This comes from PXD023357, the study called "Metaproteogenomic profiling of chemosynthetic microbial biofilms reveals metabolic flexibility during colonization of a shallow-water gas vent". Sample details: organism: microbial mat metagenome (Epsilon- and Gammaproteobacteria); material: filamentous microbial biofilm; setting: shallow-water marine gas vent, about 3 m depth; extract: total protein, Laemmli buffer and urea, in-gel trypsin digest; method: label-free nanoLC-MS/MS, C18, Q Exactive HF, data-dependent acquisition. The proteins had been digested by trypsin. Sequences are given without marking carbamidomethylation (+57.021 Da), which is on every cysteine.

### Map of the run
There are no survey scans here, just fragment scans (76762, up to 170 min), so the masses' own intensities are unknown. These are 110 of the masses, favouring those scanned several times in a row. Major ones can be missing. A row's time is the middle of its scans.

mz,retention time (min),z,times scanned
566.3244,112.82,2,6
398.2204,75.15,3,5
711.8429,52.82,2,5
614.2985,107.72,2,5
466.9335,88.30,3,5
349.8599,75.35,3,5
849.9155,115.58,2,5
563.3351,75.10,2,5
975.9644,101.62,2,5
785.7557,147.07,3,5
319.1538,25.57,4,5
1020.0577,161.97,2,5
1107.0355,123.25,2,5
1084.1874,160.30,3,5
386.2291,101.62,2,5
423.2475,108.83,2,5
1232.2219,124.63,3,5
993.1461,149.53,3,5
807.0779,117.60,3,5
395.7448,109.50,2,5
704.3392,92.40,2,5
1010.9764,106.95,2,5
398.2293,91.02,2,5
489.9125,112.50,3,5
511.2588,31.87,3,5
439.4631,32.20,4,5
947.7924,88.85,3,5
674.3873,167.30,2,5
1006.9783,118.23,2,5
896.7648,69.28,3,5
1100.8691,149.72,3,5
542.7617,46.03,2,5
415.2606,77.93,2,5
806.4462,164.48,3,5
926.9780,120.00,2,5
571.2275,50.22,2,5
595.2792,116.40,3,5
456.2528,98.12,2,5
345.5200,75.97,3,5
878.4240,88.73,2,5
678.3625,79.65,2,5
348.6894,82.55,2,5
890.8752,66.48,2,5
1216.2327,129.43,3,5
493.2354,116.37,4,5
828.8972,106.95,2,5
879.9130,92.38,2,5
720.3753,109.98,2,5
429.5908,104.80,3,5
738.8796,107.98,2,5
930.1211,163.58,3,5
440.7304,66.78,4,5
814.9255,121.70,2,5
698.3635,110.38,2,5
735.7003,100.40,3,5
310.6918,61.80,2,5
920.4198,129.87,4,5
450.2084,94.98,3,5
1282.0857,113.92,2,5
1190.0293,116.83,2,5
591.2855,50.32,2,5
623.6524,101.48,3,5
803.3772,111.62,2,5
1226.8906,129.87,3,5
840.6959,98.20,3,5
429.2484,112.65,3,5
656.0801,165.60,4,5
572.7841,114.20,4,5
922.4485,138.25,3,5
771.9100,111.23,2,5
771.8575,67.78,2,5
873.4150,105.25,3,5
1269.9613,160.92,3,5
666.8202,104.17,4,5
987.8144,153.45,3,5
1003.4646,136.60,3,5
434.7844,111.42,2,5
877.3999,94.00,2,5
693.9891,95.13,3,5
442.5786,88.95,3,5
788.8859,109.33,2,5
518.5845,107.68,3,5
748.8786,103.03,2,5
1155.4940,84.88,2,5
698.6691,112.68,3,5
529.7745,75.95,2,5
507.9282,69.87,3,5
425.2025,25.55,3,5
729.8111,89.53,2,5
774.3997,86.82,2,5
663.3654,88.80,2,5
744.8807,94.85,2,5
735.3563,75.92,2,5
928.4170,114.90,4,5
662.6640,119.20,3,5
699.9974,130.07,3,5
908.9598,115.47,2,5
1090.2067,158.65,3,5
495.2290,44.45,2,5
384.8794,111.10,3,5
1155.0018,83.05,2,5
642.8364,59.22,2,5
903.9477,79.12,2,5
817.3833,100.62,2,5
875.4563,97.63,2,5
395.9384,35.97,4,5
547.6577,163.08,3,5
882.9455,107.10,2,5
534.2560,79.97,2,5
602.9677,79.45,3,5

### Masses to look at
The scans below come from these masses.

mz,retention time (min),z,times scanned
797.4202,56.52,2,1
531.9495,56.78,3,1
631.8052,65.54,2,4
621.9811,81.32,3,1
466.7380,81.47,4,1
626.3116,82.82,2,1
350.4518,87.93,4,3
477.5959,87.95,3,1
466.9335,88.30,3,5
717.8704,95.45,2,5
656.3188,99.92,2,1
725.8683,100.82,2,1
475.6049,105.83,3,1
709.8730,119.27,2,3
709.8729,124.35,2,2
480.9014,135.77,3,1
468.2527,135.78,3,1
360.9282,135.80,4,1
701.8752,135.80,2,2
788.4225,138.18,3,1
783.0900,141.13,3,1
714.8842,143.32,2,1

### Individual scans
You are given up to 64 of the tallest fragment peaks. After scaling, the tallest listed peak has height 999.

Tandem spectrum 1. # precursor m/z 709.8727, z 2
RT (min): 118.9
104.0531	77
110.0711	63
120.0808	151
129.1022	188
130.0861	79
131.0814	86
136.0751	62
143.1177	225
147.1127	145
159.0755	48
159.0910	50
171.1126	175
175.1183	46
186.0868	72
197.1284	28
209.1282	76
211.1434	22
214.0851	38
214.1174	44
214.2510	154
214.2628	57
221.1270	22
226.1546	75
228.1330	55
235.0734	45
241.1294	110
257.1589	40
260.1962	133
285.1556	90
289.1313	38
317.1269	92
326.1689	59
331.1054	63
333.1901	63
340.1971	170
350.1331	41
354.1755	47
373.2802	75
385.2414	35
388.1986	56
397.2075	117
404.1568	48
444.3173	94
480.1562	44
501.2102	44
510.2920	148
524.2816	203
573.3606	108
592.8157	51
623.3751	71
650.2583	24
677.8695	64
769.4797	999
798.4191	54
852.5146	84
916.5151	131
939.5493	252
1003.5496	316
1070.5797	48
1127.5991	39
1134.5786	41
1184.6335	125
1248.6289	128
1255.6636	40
Peak identities: y1 +K 147.11, y2 +L 260.20, y3 +I 373.28, y4 +A 444.32, y5 +E 573.36, y7 +PV 769.48, y7²⁺ 385.24, y8 +M(+15.99) 916.52, y9 +S 1003.55, y10 +M 1134.58, y12 +GG 1248.63, b2 +VA 171.11, b3 +G 228.13, b4 +G 285.16, b7 +MSM(+15.99) 650.26, y1-H2O 129.10, y1-NH3 130.09, y8-CH4SO 852.51, y9-CH4SO 939.55, y12-CH4SO 1184.63, y13-CH4SO 1255.66, a2 143.12, a4 257.16, p-CH4SO²⁺ 677.87, int(AGG) 186.09, int(PV) 197.13, int(SM(+15.99)) 235.07, int(AGGM) 317.13, int(PVE) 326.17, int(PVEA) 397.21, int(PVEAI) 510.29, int(PVEAIL) 623.38, Imm-M 104.05
Assignment: VAGGMSM(+15.99)PVEAILK (0.99)

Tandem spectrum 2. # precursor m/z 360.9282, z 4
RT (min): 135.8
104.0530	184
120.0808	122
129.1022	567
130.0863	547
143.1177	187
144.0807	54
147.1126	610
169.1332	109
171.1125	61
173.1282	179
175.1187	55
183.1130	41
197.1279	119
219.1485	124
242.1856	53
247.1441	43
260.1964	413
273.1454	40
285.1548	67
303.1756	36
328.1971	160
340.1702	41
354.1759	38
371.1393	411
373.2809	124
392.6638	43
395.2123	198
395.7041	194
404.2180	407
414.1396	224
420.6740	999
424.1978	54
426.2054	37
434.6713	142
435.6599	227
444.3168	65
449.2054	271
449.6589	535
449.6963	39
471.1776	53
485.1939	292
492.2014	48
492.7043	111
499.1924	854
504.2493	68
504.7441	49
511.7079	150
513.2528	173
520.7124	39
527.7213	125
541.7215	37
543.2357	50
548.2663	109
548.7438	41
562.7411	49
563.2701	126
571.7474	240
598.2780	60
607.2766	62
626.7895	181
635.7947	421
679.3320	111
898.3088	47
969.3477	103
Relative to scan 1, the neutral mass is about 21.95 Da heavier. Shared peaks include that scan's b2, b4, y1, y2, y3 and y4.
Peak identities: y1 +K 147.11, y2 +L 260.20, y3 +I 373.28, y4 +A 444.32, y7²⁺ +PVE(+37.95) 404.22, y9²⁺ +SM 513.25, y12²⁺ +GGM 635.79, b2 +VA 171.11, b4 +GG 285.15, y1-H2O 129.10, y1-NH3 130.09, y2-H2O 242.19, y7-H2O²⁺ 395.21, y7-NH3²⁺ 395.70, y9-H2O²⁺ 504.25, y9-NH3²⁺ 504.74, y11-H2O²⁺ 598.28, y12-H2O²⁺ 626.79, a2 143.12, Imm-M 104.05
Assignment: VAGGMSMPVEAILK with a calcium ion in place of two protons (+37.947 Da) (unlocalised) (0.90)

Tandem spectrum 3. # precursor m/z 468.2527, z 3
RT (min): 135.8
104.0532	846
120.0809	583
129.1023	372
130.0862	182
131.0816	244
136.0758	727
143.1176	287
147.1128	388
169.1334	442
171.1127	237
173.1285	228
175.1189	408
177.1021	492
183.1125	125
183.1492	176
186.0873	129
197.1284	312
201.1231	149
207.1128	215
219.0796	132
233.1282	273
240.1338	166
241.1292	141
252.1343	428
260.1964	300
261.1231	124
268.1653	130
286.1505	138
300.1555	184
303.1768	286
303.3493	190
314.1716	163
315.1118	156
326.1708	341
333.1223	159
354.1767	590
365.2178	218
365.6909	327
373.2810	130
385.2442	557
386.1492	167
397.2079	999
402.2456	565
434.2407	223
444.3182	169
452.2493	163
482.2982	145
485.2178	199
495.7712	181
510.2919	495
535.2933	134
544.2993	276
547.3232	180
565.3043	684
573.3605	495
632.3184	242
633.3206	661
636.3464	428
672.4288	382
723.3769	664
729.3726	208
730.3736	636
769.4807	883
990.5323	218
Relative to scan 1, this peptide measures about 15.99 Da lighter. Recurring here: scan 1's b2, y1, y2, y3, y4, y5, y7 and y7²⁺.
Peak identities: y1 +K 147.11, y2 +L 260.20, y3 +I 373.28, y4 +A 444.32, y5 +E 573.36, y6 +V 672.43, y7 +P 769.48, y7²⁺ 385.24, b2 +VA 171.11, y1-H2O 129.10, y1-NH3 130.09, b6-H2O 485.22, a2 143.12, int(AGG) 186.09, int(VEA) 300.16, int(EAI) 314.17, int(PVE) 326.17, int(GGMS) 333.12, int(PVEA) 397.21, int(PVEAI) 510.29, Imm-M 104.05
Assignment: VAGGMSMPVEAILK (0.99)

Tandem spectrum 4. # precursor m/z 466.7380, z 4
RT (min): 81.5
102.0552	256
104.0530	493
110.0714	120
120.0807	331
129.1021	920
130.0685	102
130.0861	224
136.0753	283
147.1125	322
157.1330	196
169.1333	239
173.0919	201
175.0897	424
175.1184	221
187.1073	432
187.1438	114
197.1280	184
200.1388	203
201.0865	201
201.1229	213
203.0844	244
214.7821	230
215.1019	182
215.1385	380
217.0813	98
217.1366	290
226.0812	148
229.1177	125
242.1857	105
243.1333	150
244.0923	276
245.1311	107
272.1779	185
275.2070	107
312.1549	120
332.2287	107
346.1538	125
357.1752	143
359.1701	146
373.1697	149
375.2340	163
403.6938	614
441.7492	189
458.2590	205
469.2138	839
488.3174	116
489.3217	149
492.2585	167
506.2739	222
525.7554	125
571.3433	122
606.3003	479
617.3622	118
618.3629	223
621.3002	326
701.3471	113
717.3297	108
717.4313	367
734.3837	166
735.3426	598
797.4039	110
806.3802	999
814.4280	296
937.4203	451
Peak identities: y1 +K 147.11, y2 +K 275.21, y3 +G 332.23, y4 +C 492.26, y5 +N 606.30, y6 +E 735.34, y7 +A 806.38, y7²⁺ 403.69, y8 +M 937.42, y8²⁺ 469.21, y9²⁺ +I 525.76, b2 +LK 242.19, b4 +DT 458.26, b5 +L 571.34, b7 +NE 814.43, y1-H2O 129.10, y1-NH3 130.09, y6-H2O 717.33, y6-H2O²⁺ 359.17, b7-NH3 797.40, b11-NH3²⁺ 621.30, int(AE-CO) 173.09, int(MA-CO) 175.09, int(TL-CO) 187.14, int(TL-H2O) 197.13, int(AE) 201.09, int(MA) 203.08, int(TL) 215.14, int(DT) 217.08, int(IM-CO) 217.14, int(NE-H2O) 226.08, int(EI) 243.13, int(NE) 244.09, int(IM) 245.13, int(CGK) 346.15, int(LNE) 357.18, Imm-E 102.06, Imm-M 104.05
Assignment: LKDTLNEIMAENCGKK (0.99)

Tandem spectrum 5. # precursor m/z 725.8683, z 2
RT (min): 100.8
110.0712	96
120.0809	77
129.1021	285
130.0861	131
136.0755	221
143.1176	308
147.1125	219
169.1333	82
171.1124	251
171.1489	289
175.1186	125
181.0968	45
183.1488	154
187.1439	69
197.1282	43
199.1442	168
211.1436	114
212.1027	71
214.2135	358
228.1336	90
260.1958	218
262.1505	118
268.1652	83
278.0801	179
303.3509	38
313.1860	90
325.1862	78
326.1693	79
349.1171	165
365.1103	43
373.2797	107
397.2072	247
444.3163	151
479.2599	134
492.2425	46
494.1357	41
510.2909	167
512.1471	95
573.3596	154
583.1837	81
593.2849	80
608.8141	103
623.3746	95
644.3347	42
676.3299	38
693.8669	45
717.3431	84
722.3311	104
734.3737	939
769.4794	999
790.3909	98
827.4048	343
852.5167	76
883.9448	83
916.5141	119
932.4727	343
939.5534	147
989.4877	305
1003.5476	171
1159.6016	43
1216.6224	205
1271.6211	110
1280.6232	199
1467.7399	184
Relative to scan 1, this peptide measures about 31.99 Da heavier. The peaks in common include that scan's y1, y2, y3, y4, y5, y7, y8 and y9. Shifted by that mass: scan 1's y12 to 1280.62.
Peak identities: y1 +K 147.11, y2 +L 260.20, y3 +I 373.28, y4 +A 444.32, y5 +E 573.36, y7 +PV 769.48, y8 +M(+15.99) 916.51, y9 +S 1003.55, y12 +GGM(+31.99) 1280.62, y13²⁺ +A 676.33, b2 +VA 171.11, b3 +G 228.13, y1-H2O 129.10, y1-NH3 130.09, y8-CH4SO 852.52, y9-CH4SO 939.55, y11-CH4SO 1159.60, y12-CH4SO 1216.62, y13-CH4SO²⁺ 644.33, a2 143.12, p-CH4SO²⁺ 693.87, int(GGM(+31.99)) 278.08, int(PVE) 326.17, int(AGGM(+31.99)) 349.12, int(GGM(+31.99)S) 365.11, int(PVEA) 397.21, int(PVEAI) 510.29, int(PVEAIL) 623.37
Assignment: VAGGM(+31.99)SM(+15.99)PVEAILK (0.90)

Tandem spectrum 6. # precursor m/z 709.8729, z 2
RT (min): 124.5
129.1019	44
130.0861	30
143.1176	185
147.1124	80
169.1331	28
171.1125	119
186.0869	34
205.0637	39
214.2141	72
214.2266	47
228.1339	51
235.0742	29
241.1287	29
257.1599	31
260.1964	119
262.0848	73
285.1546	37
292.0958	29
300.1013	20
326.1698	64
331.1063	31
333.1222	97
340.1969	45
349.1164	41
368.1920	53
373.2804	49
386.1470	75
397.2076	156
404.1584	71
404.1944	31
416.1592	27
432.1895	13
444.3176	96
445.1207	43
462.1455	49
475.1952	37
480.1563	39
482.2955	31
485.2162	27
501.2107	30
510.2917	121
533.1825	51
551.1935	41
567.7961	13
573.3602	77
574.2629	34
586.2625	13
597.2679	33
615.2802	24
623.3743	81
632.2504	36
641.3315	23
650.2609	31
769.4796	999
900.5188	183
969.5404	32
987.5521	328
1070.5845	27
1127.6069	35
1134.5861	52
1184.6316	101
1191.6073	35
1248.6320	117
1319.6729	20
The same precursor as scan 1, but 6 min later. A modification may sit on another residue here, which would move the fragments between the two sites. The peaks in common include scan 1's y1, y2, y3, y4, y5, y7, y10 and y12.
Peak identities: y1 +K 147.11, y2 +L 260.20, y3 +I 373.28, y4 +A 444.32, y5 +E 573.36, y7 +PV 769.48, y8 +M 900.52, y9 +S 987.55, y10 +M(+15.99) 1134.59, y10²⁺ 567.80, y11 +G 1191.61, y12 +G 1248.63, y13 +A 1319.67, b2 +VA 171.11, b3 +G 228.13, b4 +G 285.15, b5 +M(+15.99) 432.19, b7 +SM 650.26, y1-H2O 129.10, y1-NH3 130.09, y9-H2O 969.54, y10-CH4SO 1070.58, y11-CH4SO 1127.61, y12-CH4SO 1184.63, b5-CH4SO 368.19, b6-H2O 501.21, b7-CH4SO 586.26, b7-H2O 632.25, a2 143.12, a4 257.16, a5 404.19, int(AGG) 186.09, int(GM(+15.99)) 205.06, int(M(+15.99)S) 235.07, int(GGM(+15.99)) 262.08, int(GM(+15.99)S) 292.10, int(PVE) 326.17, int(AGGM(+15.99)) 333.12, int(GGM(+15.99)S) 349.12, int(PVEA) 397.21, int(PVEAI) 510.29, int(PVEAIL) 623.37
Assignment: VAGGM(+15.99)SMPVEAILK (0.99)

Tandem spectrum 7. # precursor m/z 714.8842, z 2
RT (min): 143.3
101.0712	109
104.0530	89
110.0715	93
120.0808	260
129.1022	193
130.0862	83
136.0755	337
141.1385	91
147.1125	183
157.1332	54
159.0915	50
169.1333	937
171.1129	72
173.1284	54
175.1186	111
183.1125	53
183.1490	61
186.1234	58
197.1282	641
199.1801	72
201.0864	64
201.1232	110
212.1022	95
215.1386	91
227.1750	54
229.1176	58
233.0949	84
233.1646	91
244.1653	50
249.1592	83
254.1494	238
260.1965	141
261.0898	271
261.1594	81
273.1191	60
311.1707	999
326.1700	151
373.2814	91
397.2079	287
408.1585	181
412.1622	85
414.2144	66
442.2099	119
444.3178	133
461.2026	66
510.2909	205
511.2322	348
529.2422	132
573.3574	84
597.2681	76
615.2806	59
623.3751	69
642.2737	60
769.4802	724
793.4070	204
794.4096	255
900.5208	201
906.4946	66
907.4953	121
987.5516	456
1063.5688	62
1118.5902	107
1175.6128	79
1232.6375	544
Compared with scan 3, this peptide measures about 26.02 Da heavier. Shared peaks include scan 3's y1, y2, y3, y4, y5 and y7. Moved by the same mass: scan 3's b2 to 197.13.
Peak identities: y1 +K 147.11, y2 +L 260.20, y3 +I 373.28, y4 +A 444.32, y5 +E 573.36, y7 +PV 769.48, y8 +M 900.52, y9 +S 987.55, y10 +M 1118.59, y11 +G 1175.61, y12 +G 1232.64, b2 +(+26.02)-VA 197.13, b3 +G 254.15, b4 +G 311.17, b5 +M 442.21, b6 +S 529.24, y1-H2O 129.10, y1-NH3 130.09, b6-H2O 511.23, b7-H2O 642.27, a2 169.13, a5 414.21, int(IL-CO) 199.18, int(EA) 201.09, int(VE-CO) 201.12, int(IL) 227.18, int(VE) 229.12, int(PVE) 326.17, int(PVEA) 397.21, int(PVEAI) 510.29, int(PVEAIL) 623.38, Imm-M 104.05
Assignment: (+26.02)-VAGGMSMPVEAILK (0.85)

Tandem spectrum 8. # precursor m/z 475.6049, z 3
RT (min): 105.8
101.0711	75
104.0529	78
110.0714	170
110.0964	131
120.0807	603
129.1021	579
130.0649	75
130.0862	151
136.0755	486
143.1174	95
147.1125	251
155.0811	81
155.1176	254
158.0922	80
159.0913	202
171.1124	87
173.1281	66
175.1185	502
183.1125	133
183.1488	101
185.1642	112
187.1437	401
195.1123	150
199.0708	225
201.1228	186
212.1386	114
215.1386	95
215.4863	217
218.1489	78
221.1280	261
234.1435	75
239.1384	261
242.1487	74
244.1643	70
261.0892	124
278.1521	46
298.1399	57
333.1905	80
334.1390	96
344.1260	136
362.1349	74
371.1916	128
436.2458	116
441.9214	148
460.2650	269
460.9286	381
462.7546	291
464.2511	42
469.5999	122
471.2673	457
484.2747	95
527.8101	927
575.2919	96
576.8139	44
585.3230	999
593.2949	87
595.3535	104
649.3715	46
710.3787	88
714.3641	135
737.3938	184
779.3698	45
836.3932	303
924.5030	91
Peak identities: y1 +R 175.12, y3 +WV 460.27, y4 +D 575.29, y7²⁺ +PIR 471.27, y8²⁺ +I 527.81, y9²⁺ +D 585.32, y10²⁺ +K 649.37, b3 +(+26.02)-TKD 371.19, b4 +I 484.27, y1-NH3 158.09, y5-NH3 714.36, y7-NH3 924.50, y7-NH3²⁺ 462.75, y9-NH3²⁺ 576.81, b2-NH3 239.14, p-H2O³⁺ 469.60, Imm-W 159.09
Assignment: (+26.02)-TKDIPIRDWVR (0.85)

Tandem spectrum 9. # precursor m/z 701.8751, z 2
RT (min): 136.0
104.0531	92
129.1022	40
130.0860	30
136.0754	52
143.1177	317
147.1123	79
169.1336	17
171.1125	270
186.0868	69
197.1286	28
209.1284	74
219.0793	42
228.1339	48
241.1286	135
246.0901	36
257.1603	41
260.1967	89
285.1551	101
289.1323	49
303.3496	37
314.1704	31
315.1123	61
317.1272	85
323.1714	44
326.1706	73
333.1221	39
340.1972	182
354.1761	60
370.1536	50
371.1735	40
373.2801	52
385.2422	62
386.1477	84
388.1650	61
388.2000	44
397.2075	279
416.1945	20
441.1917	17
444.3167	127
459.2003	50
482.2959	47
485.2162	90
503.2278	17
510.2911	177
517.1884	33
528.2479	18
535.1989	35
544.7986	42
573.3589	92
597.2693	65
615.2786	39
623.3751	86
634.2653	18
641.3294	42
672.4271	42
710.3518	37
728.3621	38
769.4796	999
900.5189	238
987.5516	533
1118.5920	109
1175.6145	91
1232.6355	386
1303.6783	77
Same neutral mass as scan 3, in a different charge state and at about the same time. Recurring here: scan 3's y1, y2, y3, y4, y5, y6, y7 and y7²⁺.
Peak identities: y1 +K 147.11, y2 +L 260.20, y3 +I 373.28, y4 +A 444.32, y5 +E 573.36, y6 +V 672.43, y7 +P 769.48, y7²⁺ 385.24, y8 +M 900.52, y9 +S 987.55, y10 +M 1118.59, y11 +G 1175.61, y12 +G 1232.64, y13 +A 1303.68, b2 +VA 171.11, b3 +G 228.13, b4 +G 285.16, b5 +M 416.19, b6 +S 503.23, b7 +M 634.27, y1-H2O 129.10, y1-NH3 130.09, b6-H2O 485.22, a2 143.12, a4 257.16, a5 388.20, int(PV-CO) 169.13, int(AGG) 186.09, int(PV) 197.13, int(MS) 219.08, int(GGM) 246.09, int(EAI) 314.17, int(AGGM) 317.13, int(PVE) 326.17, int(GGMS) 333.12, int(PVEA) 397.21, int(PVEAI) 510.29, int(PVEAIL) 623.38, Imm-M 104.05
Assignment: VAGGMSMPVEAILK (0.99)

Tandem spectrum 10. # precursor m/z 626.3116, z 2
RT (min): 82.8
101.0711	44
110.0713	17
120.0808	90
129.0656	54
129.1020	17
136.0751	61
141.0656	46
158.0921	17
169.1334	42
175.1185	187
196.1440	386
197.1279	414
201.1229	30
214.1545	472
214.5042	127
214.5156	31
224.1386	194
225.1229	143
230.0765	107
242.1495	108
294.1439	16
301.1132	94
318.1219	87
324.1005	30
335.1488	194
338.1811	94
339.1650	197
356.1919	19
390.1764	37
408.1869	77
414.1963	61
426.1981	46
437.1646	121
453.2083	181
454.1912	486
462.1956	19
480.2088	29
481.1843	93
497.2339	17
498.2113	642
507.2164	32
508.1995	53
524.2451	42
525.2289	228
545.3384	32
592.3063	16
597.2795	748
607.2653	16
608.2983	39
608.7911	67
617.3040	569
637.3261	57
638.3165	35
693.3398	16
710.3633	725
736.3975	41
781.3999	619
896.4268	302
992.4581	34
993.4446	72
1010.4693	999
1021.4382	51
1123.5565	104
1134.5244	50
Peak identities: y1 +R 175.12, y2 +C 335.15, y3 +Y 498.21, y4 +V 597.28, y5 +L 710.36, y6 +A 781.40, y7 +D 896.43, y8 +N 1010.47, y9 +L 1123.56, b2 +QL 242.15, b3 +N 356.19, y1-NH3 158.09, y2-NH3 318.12, y3-NH3 481.18, y5-NH3 693.34, y8-H2O 992.46, y8-NH3 993.44, b2-H2O 224.14, b2-NH3 225.12, b3-H2O 338.18, b3-NH3 339.17, b4-H2O 453.21, b4-NH3 454.19, b5-H2O 524.25, b5-NH3 525.23, b6-H2O 637.33, b6-NH3 638.32, b7-H2O 736.40, a1 101.07, a2 214.15, p-H2O²⁺ 617.30, int(ND) 230.08, int(NDA) 301.11, int(YC) 324.10, int(LNDA) 414.20, Imm-Y 136.08
Assignment: QLNDALVYCR (0.99)

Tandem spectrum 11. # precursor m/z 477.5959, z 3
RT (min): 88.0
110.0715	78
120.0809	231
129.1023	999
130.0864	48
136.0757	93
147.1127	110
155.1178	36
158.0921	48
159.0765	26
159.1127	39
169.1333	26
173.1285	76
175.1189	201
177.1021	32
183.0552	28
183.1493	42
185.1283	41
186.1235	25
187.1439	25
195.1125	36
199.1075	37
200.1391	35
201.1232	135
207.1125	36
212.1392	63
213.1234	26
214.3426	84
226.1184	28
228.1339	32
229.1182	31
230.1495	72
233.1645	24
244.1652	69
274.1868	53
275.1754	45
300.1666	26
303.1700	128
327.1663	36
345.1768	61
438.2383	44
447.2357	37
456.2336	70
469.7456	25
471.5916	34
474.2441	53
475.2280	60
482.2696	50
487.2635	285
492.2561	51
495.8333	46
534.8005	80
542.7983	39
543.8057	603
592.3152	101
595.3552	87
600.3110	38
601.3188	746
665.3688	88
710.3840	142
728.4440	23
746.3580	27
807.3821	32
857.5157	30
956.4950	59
Peak identities: y1 +R 175.12, y2 +V 274.19, y3 +W(+31.99) 492.26, y7²⁺ 487.26, y8²⁺ +I 543.81, y9²⁺ +D 601.32, y10²⁺ +K 665.37, b2 +TK 230.15, b3 +D 345.18, y1-NH3 158.09, y3-H2O 474.24, y3-NH3 475.23, y5-NH3 746.36, y7-NH3 956.50, y8-H2O²⁺ 534.80, y9-H2O²⁺ 592.32, b2-H2O 212.14, b2-NH3 213.12, b3-H2O 327.17, p-H2O³⁺ 471.59, int(DI-CO) 201.12, int(DI) 229.12, int(PIRD) 482.27
Assignment: TKDIPIRDW(+31.99)VR (0.90)

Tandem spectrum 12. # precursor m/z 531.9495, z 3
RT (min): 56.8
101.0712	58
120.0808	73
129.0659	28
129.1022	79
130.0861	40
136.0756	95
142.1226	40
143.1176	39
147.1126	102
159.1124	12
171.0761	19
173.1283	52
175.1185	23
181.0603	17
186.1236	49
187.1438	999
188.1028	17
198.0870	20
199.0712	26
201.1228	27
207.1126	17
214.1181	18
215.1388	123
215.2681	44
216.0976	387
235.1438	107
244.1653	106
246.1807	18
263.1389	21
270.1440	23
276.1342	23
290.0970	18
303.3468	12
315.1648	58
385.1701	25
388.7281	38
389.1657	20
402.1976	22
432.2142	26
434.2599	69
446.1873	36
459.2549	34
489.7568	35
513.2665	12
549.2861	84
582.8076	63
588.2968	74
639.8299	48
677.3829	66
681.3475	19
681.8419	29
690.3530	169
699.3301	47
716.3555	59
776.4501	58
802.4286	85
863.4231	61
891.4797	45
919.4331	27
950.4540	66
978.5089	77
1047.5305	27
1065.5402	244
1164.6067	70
Peak identities: none made
Assignment: no peptide assigned

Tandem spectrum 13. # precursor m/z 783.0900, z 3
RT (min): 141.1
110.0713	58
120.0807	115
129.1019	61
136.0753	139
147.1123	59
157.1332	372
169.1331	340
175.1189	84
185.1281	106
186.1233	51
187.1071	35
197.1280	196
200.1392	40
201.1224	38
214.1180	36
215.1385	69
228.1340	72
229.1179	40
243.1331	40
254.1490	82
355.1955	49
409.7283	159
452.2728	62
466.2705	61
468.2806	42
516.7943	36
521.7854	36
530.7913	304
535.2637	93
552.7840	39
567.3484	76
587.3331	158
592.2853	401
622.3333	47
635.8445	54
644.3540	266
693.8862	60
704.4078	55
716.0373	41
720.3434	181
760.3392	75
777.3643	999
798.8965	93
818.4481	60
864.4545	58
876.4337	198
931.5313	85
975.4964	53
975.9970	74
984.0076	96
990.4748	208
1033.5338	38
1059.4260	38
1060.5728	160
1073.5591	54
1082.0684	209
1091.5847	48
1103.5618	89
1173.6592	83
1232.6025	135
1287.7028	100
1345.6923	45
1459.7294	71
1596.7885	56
Peak identities: y1 +R 175.12, y5 535.26, y6 +G 592.29, y7 +Q 720.34, y8 +G 777.36, y9 +V 876.43, y10 +N 990.47, y11 +L 1103.56, y12 +E 1232.60, y13 +I 1345.69, y14 +N 1459.73, y15 +H 1596.79, y15²⁺ 798.90, y19²⁺ 984.01, y20²⁺ +V 1033.53, y21²⁺ +P 1082.07, b2 +AI 185.13, y8-NH3 760.34, y19-NH3²⁺ 975.50, y21-NH3²⁺ 1073.56, a2 157.13, int(PV-CO) 169.13, int(NV-CO) 186.12, int(PV) 197.13, int(NI-CO) 200.14, int(NV) 214.12, int(TL) 215.14, int(NI) 228.13, int(IE) 243.13, int(PVG) 254.15, int(PVGT) 355.20, int(PVGTL) 468.28, int(PVGTLV) 567.35, Imm-H 110.07, y19-NH3²⁺+i 976.00
Assignment: AIPVGTLVHNIELNVGQGGTMAR (0.99)

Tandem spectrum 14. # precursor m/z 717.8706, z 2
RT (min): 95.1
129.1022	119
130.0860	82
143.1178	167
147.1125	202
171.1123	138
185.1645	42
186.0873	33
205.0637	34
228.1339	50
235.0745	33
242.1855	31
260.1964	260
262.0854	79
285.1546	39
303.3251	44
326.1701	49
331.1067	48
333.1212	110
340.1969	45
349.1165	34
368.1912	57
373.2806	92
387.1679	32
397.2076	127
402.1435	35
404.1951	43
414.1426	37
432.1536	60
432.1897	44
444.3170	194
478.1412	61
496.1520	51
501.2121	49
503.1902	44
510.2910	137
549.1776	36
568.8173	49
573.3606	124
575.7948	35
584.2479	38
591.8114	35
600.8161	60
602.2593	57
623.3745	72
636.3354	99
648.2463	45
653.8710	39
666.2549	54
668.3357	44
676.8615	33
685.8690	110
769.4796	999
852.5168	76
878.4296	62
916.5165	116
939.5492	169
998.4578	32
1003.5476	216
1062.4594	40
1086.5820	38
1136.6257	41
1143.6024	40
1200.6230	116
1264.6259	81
Relative to scan 6, this peptide measures about 16.00 Da heavier. Recurring here: scan 6's b4, b5, y1, y2, y3, y4, y5 and y7. Moved by the same mass, divided by the ion's charge: that scan's b7 to 666.25, y8 to 916.52, y9 to 1003.55, y10²⁺ to 575.79, y12 to 1264.63.
Peak identities: y1 +K 147.11, y2 +L 260.20, y3 +I 373.28, y4 +A 444.32, y5 +E 573.36, y7 +PV 769.48, y8 +M(+15.99) 916.52, y9 +S 1003.55, y10²⁺ +M(+15.99) 575.79, y12 +GG 1264.63, y13²⁺ +A 668.34, b2 +VA 171.11, b3 +G 228.13, b4 +G 285.15, b5 +M(+15.99) 432.19, b7 +SM(+15.99) 666.25, b11 1062.46, y1-H2O 129.10, y1-NH3 130.09, y2-H2O 242.19, y8-CH4SO 852.52, y9-CH4SO 939.55, y10-CH4SO 1086.58, y11-CH4SO 1143.60, y12-CH4SO 1200.62, y13-CH4SO²⁺ 636.34, b5-CH4SO 368.19, b6-H2O 501.21, b7-CH4SO 602.26, b7-H2O 648.25, b11-CH4SO 998.46, a2 143.12, a5 404.20, p-CH4SO²⁺ 685.87, int(AGG) 186.09, int(GM(+15.99)) 205.06, int(M(+15.99)S) 235.07, int(GGM(+15.99)) 262.09, int(PVE) 326.17, int(AGGM(+15.99)) 333.12, int(GGM(+15.99)S) 349.12, int(PVEA) 397.21, int(PVEAI) 510.29, int(PVEAIL) 623.37
Assignment: VAGGM(+15.99)SM(+15.99)PVEAILK (0.99)

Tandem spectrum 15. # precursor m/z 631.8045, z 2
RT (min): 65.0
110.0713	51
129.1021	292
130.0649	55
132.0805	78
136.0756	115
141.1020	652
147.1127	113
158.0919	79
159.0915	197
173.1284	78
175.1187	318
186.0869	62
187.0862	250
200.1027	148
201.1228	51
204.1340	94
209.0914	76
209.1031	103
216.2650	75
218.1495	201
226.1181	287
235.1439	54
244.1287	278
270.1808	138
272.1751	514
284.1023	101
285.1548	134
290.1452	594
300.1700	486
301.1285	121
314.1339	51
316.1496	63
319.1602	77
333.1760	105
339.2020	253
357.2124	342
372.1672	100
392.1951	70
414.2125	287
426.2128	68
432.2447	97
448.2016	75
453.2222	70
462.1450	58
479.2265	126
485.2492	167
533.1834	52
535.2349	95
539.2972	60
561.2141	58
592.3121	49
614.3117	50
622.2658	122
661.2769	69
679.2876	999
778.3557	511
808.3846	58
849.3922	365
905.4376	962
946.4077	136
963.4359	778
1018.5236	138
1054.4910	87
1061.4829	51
Peak identities: y1 +K 147.11, y2 +A 218.15, y3 +D 333.18, y4 +D 448.20, y5 +S 535.23, y6 +S 622.27, y7 +G 679.29, y8 +V 778.36, y9 +A 849.39, y10 +N 963.44, b2 +LW 300.17, b3 +N 414.21, b4 +A 485.25, y1-H2O 129.10, y2-NH3 201.12, y3-NH3 316.15, y7-H2O 661.28, y10-NH3 946.41, a2 272.18, int(NA-CO) 158.09, int(NA) 186.09, int(VGS-H2O) 226.12, int(VGS) 244.13, int(NAV) 285.15, int(WN) 301.13, int(WNA) 372.17, Imm-W 159.09
Assignment: LWNAVGSSDDAK (0.99)

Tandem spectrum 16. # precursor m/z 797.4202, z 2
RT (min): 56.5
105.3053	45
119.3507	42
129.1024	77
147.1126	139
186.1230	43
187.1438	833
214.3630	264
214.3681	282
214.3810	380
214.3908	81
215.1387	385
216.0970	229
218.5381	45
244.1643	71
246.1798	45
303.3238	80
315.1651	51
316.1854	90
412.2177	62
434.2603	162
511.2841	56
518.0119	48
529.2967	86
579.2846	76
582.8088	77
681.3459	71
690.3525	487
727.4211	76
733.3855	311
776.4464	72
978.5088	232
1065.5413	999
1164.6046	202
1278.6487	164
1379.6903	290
Peak identities: y1 +K 147.11, y2 +V 246.18, y7 776.45, y9 +SD 978.51, y10 +S 1065.54, y11 +V 1164.60, y11²⁺ 582.81, y12 +N 1278.65, y13 +T 1379.69, y13²⁺ 690.35, b2 +TI 215.14, b3 +T 316.19, b5 +NV 529.30, y1-H2O 129.10, y13-H2O²⁺ 681.35, b4-H2O 412.22, b5-H2O 511.28, b11-NH3²⁺ 579.28, a2 187.14, int(TN) 216.10, int(TNV) 315.17
Assignment: TITNVSSDVKD(+14.02)SSVK (0.50); alternatively TITNVSSDVK(+14.02)DSSVK (0.10)

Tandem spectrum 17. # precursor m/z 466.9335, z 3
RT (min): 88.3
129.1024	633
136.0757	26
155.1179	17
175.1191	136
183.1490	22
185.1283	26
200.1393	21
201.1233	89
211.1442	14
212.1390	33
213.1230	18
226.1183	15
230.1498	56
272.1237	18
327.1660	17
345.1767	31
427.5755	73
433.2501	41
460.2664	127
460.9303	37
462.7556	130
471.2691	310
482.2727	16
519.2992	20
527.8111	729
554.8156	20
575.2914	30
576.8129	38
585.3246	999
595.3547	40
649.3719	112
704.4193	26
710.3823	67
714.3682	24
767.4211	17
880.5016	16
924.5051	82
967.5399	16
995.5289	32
Against scan 8, this peptide measures about 26.01 Da lighter. Shared peaks include scan 8's y1, y3, y4, y7²⁺, y8²⁺, y9²⁺ and y10²⁺. Shifted by that mass: that scan's b3 to 345.18.
Peak identities: y1 +R 175.12, y3 +WV 460.27, y4 +D 575.29, y7²⁺ +PIR 471.27, y8²⁺ +I 527.81, y9²⁺ +D 585.32, y10²⁺ +K 649.37, y10³⁺ 433.25, b2 +TK 230.15, b3 +D 345.18, y5-NH3 714.37, y7-NH3 924.51, y7-NH3²⁺ 462.76, y8-NH3²⁺ 519.30, y9-NH3²⁺ 576.81, b2-H2O 212.14, b2-NH3 213.12, b3-H2O 327.17, p-H2O³⁺ 460.93, int(IP-CO) 183.15, int(IP) 211.14, int(PIRD) 482.27, int(PIRDWV) 767.42
Assignment: TKDIPIRDWVR (0.99)

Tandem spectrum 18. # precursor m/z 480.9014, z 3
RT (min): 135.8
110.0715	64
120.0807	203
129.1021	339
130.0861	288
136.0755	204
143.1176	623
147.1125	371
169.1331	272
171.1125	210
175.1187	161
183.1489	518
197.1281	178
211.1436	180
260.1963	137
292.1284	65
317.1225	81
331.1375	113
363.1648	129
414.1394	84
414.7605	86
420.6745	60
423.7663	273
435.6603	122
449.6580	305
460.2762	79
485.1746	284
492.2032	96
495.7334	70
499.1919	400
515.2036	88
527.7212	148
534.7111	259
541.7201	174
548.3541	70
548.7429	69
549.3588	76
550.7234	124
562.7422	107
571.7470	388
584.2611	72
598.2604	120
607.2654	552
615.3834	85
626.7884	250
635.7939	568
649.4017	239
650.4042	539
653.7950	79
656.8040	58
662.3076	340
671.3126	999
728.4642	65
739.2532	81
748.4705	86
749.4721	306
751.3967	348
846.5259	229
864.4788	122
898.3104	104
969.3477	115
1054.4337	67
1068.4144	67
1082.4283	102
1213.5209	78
Peak identities: y1 +K 147.11, y2 +L 260.20, y12²⁺ 635.79, y13²⁺ +A 671.31, b2 +VA 171.11, b11 1068.41, y1-H2O 129.10, y1-NH3 130.09, y12-H2O²⁺ 626.79, y13-H2O²⁺ 662.31, a2 143.12
Assignment: VAGGMSMPVEAILK, carrying a calcium ion in place of two protons (+37.947 Da) at an undetermined site (0.40)

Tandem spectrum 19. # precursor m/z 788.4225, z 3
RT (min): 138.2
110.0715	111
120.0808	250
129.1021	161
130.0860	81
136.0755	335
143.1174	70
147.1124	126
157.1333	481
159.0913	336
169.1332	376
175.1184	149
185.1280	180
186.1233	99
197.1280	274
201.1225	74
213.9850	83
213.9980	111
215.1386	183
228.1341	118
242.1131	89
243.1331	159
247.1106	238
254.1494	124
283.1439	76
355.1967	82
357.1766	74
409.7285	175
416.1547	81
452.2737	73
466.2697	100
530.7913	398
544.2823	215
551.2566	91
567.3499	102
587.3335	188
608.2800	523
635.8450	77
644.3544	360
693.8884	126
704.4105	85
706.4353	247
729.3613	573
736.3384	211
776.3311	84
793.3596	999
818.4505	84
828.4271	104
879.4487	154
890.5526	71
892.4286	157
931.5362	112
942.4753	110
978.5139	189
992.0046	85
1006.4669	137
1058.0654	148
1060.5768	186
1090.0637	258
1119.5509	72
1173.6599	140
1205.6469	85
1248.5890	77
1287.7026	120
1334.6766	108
Relative to scan 13, this peptide measures about 16.00 Da heavier. The peaks in common include that scan's b2 and y1. Moved by the same mass: that scan's y5 to 551.26, y6 to 608.28, y7 to 736.34, y8 to 793.36, y9 to 892.43.
Peak identities: y1 +R 175.12, y5 551.26, y6 +G 608.28, y7 +Q 736.34, y8 +G 793.36, y9 +V 892.43, y10 +N 1006.47, y11 +L 1119.55, y12 +E 1248.59, y19²⁺ 992.00, y21²⁺ +PV 1090.06, b2 +AI 185.13, y6-CH4SO 544.28, y8-NH3 776.33, y9-CH4SO 828.43, y10-CH4SO 942.48, y14-H2O²⁺ 729.36, y21-CH4SO²⁺ 1058.07, a2 157.13, int(PVG) 254.15, int(PVGT) 355.20, int(NIE) 357.18, int(PVGTLV) 567.35, Imm-H 110.07
Assignment: AIPVGTLVHNIELNVGQGGTM(+15.99)AR (0.99)

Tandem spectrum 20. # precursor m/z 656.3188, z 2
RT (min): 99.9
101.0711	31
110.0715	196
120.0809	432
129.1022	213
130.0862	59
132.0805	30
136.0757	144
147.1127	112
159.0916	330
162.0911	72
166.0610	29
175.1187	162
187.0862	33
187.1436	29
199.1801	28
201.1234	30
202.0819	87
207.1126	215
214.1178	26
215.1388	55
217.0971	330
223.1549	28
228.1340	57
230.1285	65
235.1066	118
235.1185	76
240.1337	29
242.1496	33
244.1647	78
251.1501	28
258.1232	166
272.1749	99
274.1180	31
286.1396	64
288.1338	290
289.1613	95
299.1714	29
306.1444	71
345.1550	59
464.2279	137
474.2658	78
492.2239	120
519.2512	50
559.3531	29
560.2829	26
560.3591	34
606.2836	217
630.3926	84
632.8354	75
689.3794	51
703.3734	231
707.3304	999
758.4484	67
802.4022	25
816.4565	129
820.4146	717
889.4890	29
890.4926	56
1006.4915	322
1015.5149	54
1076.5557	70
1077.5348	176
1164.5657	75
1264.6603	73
Peak identities: y1 +R 175.12, y2 +N 289.16, y4 +TE 519.25, y5 +S 606.28, y6 +T 707.33, y7 +I 820.41, y8 +W 1006.49, y9 +A 1077.53, y10 +S 1164.57, b2 +FS 235.11, b3 +A 306.14, b4 +W 492.22, y7-H2O 802.40, b2-H2O 217.10, b3-H2O 288.13, a2 207.11, a4 464.23, int(IT-CO) 187.14, int(IT) 215.14, int(AW-CO) 230.13, int(AW) 258.12, int(SAW) 345.16, Imm-F 120.08, Imm-W 159.09
Assignment: FSAWITSTENR (0.99)

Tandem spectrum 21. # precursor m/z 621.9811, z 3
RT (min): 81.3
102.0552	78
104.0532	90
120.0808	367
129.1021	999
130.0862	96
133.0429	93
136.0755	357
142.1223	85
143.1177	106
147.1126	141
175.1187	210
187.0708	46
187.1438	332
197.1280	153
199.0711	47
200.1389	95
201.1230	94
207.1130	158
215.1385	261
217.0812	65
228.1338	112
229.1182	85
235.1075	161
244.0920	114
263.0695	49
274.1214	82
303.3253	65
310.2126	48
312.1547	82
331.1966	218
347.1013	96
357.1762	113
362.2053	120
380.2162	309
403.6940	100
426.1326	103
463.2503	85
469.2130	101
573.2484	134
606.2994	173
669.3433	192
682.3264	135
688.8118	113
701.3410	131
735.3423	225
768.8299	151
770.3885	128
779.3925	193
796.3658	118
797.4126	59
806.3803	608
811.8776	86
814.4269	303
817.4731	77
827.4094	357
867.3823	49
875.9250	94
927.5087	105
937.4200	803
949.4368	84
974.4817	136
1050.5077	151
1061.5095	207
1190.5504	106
The same neutral mass as scan 4, in a different charge state and at about the same time. Recurring here: scan 4's b7, y1, y5, y6, y7, y7²⁺, y8 and y8²⁺.
Peak identities: y1 +K 147.11, y5 606.30, y6 +E 735.34, y7 +A 806.38, y7²⁺ 403.69, y8 +M 937.42, y8²⁺ 469.21, y9 +I 1050.51, y14²⁺ 811.88, y15²⁺ +K 875.93, b7 814.43, b8 +I 927.51, y1-H2O 129.10, y1-NH3 130.09, int(LNE) 357.18, Imm-E 102.06, Imm-M 104.05, Imm-C(cam) 133.04
Assignment: LKDTLNEIMAENCGKK (0.99)

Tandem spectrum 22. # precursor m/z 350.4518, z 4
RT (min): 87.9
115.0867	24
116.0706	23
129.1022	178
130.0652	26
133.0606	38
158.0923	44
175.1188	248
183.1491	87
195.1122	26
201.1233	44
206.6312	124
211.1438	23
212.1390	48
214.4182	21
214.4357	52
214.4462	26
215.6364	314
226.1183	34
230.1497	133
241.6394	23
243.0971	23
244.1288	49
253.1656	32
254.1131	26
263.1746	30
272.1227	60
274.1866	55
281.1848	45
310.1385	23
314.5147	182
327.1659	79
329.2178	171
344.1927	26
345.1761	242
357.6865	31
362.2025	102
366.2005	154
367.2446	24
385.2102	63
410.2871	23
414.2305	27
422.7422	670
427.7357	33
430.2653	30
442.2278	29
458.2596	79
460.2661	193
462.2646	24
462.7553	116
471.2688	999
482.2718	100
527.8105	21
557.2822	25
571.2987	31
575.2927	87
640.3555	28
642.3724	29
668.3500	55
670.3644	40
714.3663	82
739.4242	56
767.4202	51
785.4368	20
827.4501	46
Same neutral mass as scan 17, at another charge and at about the same time. The peaks in common include scan 17's b2, b3, y1, y3, y4, y7²⁺ and y8²⁺.
Peak identities: y1 +R 175.12, y2 +V 274.19, y3 +W 460.27, y4 +D 575.29, y5²⁺ +R 366.20, y6²⁺ +I 422.74, y7²⁺ +P 471.27, y7³⁺ 314.51, y8²⁺ +I 527.81, b2 +TK 230.15, b3 +D 345.18, b4 +I 458.26, y1-NH3 158.09, y4-H2O 557.28, y5-NH3 714.37, y5-NH3²⁺ 357.69, y6-NH3 827.45, y6-NH3²⁺ 414.23, y7-H2O²⁺ 462.26, y7-NH3²⁺ 462.76, b2-H2O 212.14, b3-H2O 327.17, a4 430.27, int(IP-CO) 183.15, int(IP) 211.14, int(KD) 244.13, int(PIR) 367.24, int(PIRD) 482.27, int(IRDW) 571.30, int(PIRDW) 668.35, int(PIRDWV) 767.42
Assignment: TKDIPIRDWVR (0.98)

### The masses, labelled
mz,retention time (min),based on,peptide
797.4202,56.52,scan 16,TITNVSSDVKD(+14.02)SSVK (uncertain)
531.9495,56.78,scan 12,unknown
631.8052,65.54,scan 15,LWNAVGSSDDAK
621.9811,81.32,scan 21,LKDTLNEIMAENCGKK
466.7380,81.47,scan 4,LKDTLNEIMAENCGKK
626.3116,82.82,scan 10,QLNDALVYCR
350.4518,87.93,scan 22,TKDIPIRDWVR
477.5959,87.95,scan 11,TKDIPIRDW(+31.99)VR
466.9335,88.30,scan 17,TKDIPIRDWVR
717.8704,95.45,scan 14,VAGGM(+15.99)SM(+15.99)PVEAILK
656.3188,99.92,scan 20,FSAWITSTENR
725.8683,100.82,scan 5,VAGGM(+31.99)SM(+15.99)PVEAILK
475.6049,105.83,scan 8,(+26.02)-TKDIPIRDWVR
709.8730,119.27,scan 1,VAGGMSM(+15.99)PVEAILK
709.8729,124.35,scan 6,VAGGM(+15.99)SMPVEAILK
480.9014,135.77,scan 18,"VAGGMSMPVEAILK plus a calcium ion in place of two protons (+37.947 Da), site not determined (only a guess)"
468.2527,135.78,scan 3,VAGGMSMPVEAILK
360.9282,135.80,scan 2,"VAGGMSMPVEAILK plus a calcium ion in place of two protons (+37.947 Da), site not determined"
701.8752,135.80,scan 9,VAGGMSMPVEAILK
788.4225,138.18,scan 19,AIPVGTLVHNIELNVGQGGTM(+15.99)AR
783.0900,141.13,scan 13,AIPVGTLVHNIELNVGQGGTMAR
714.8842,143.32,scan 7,(+26.02)-VAGGMSMPVEAILK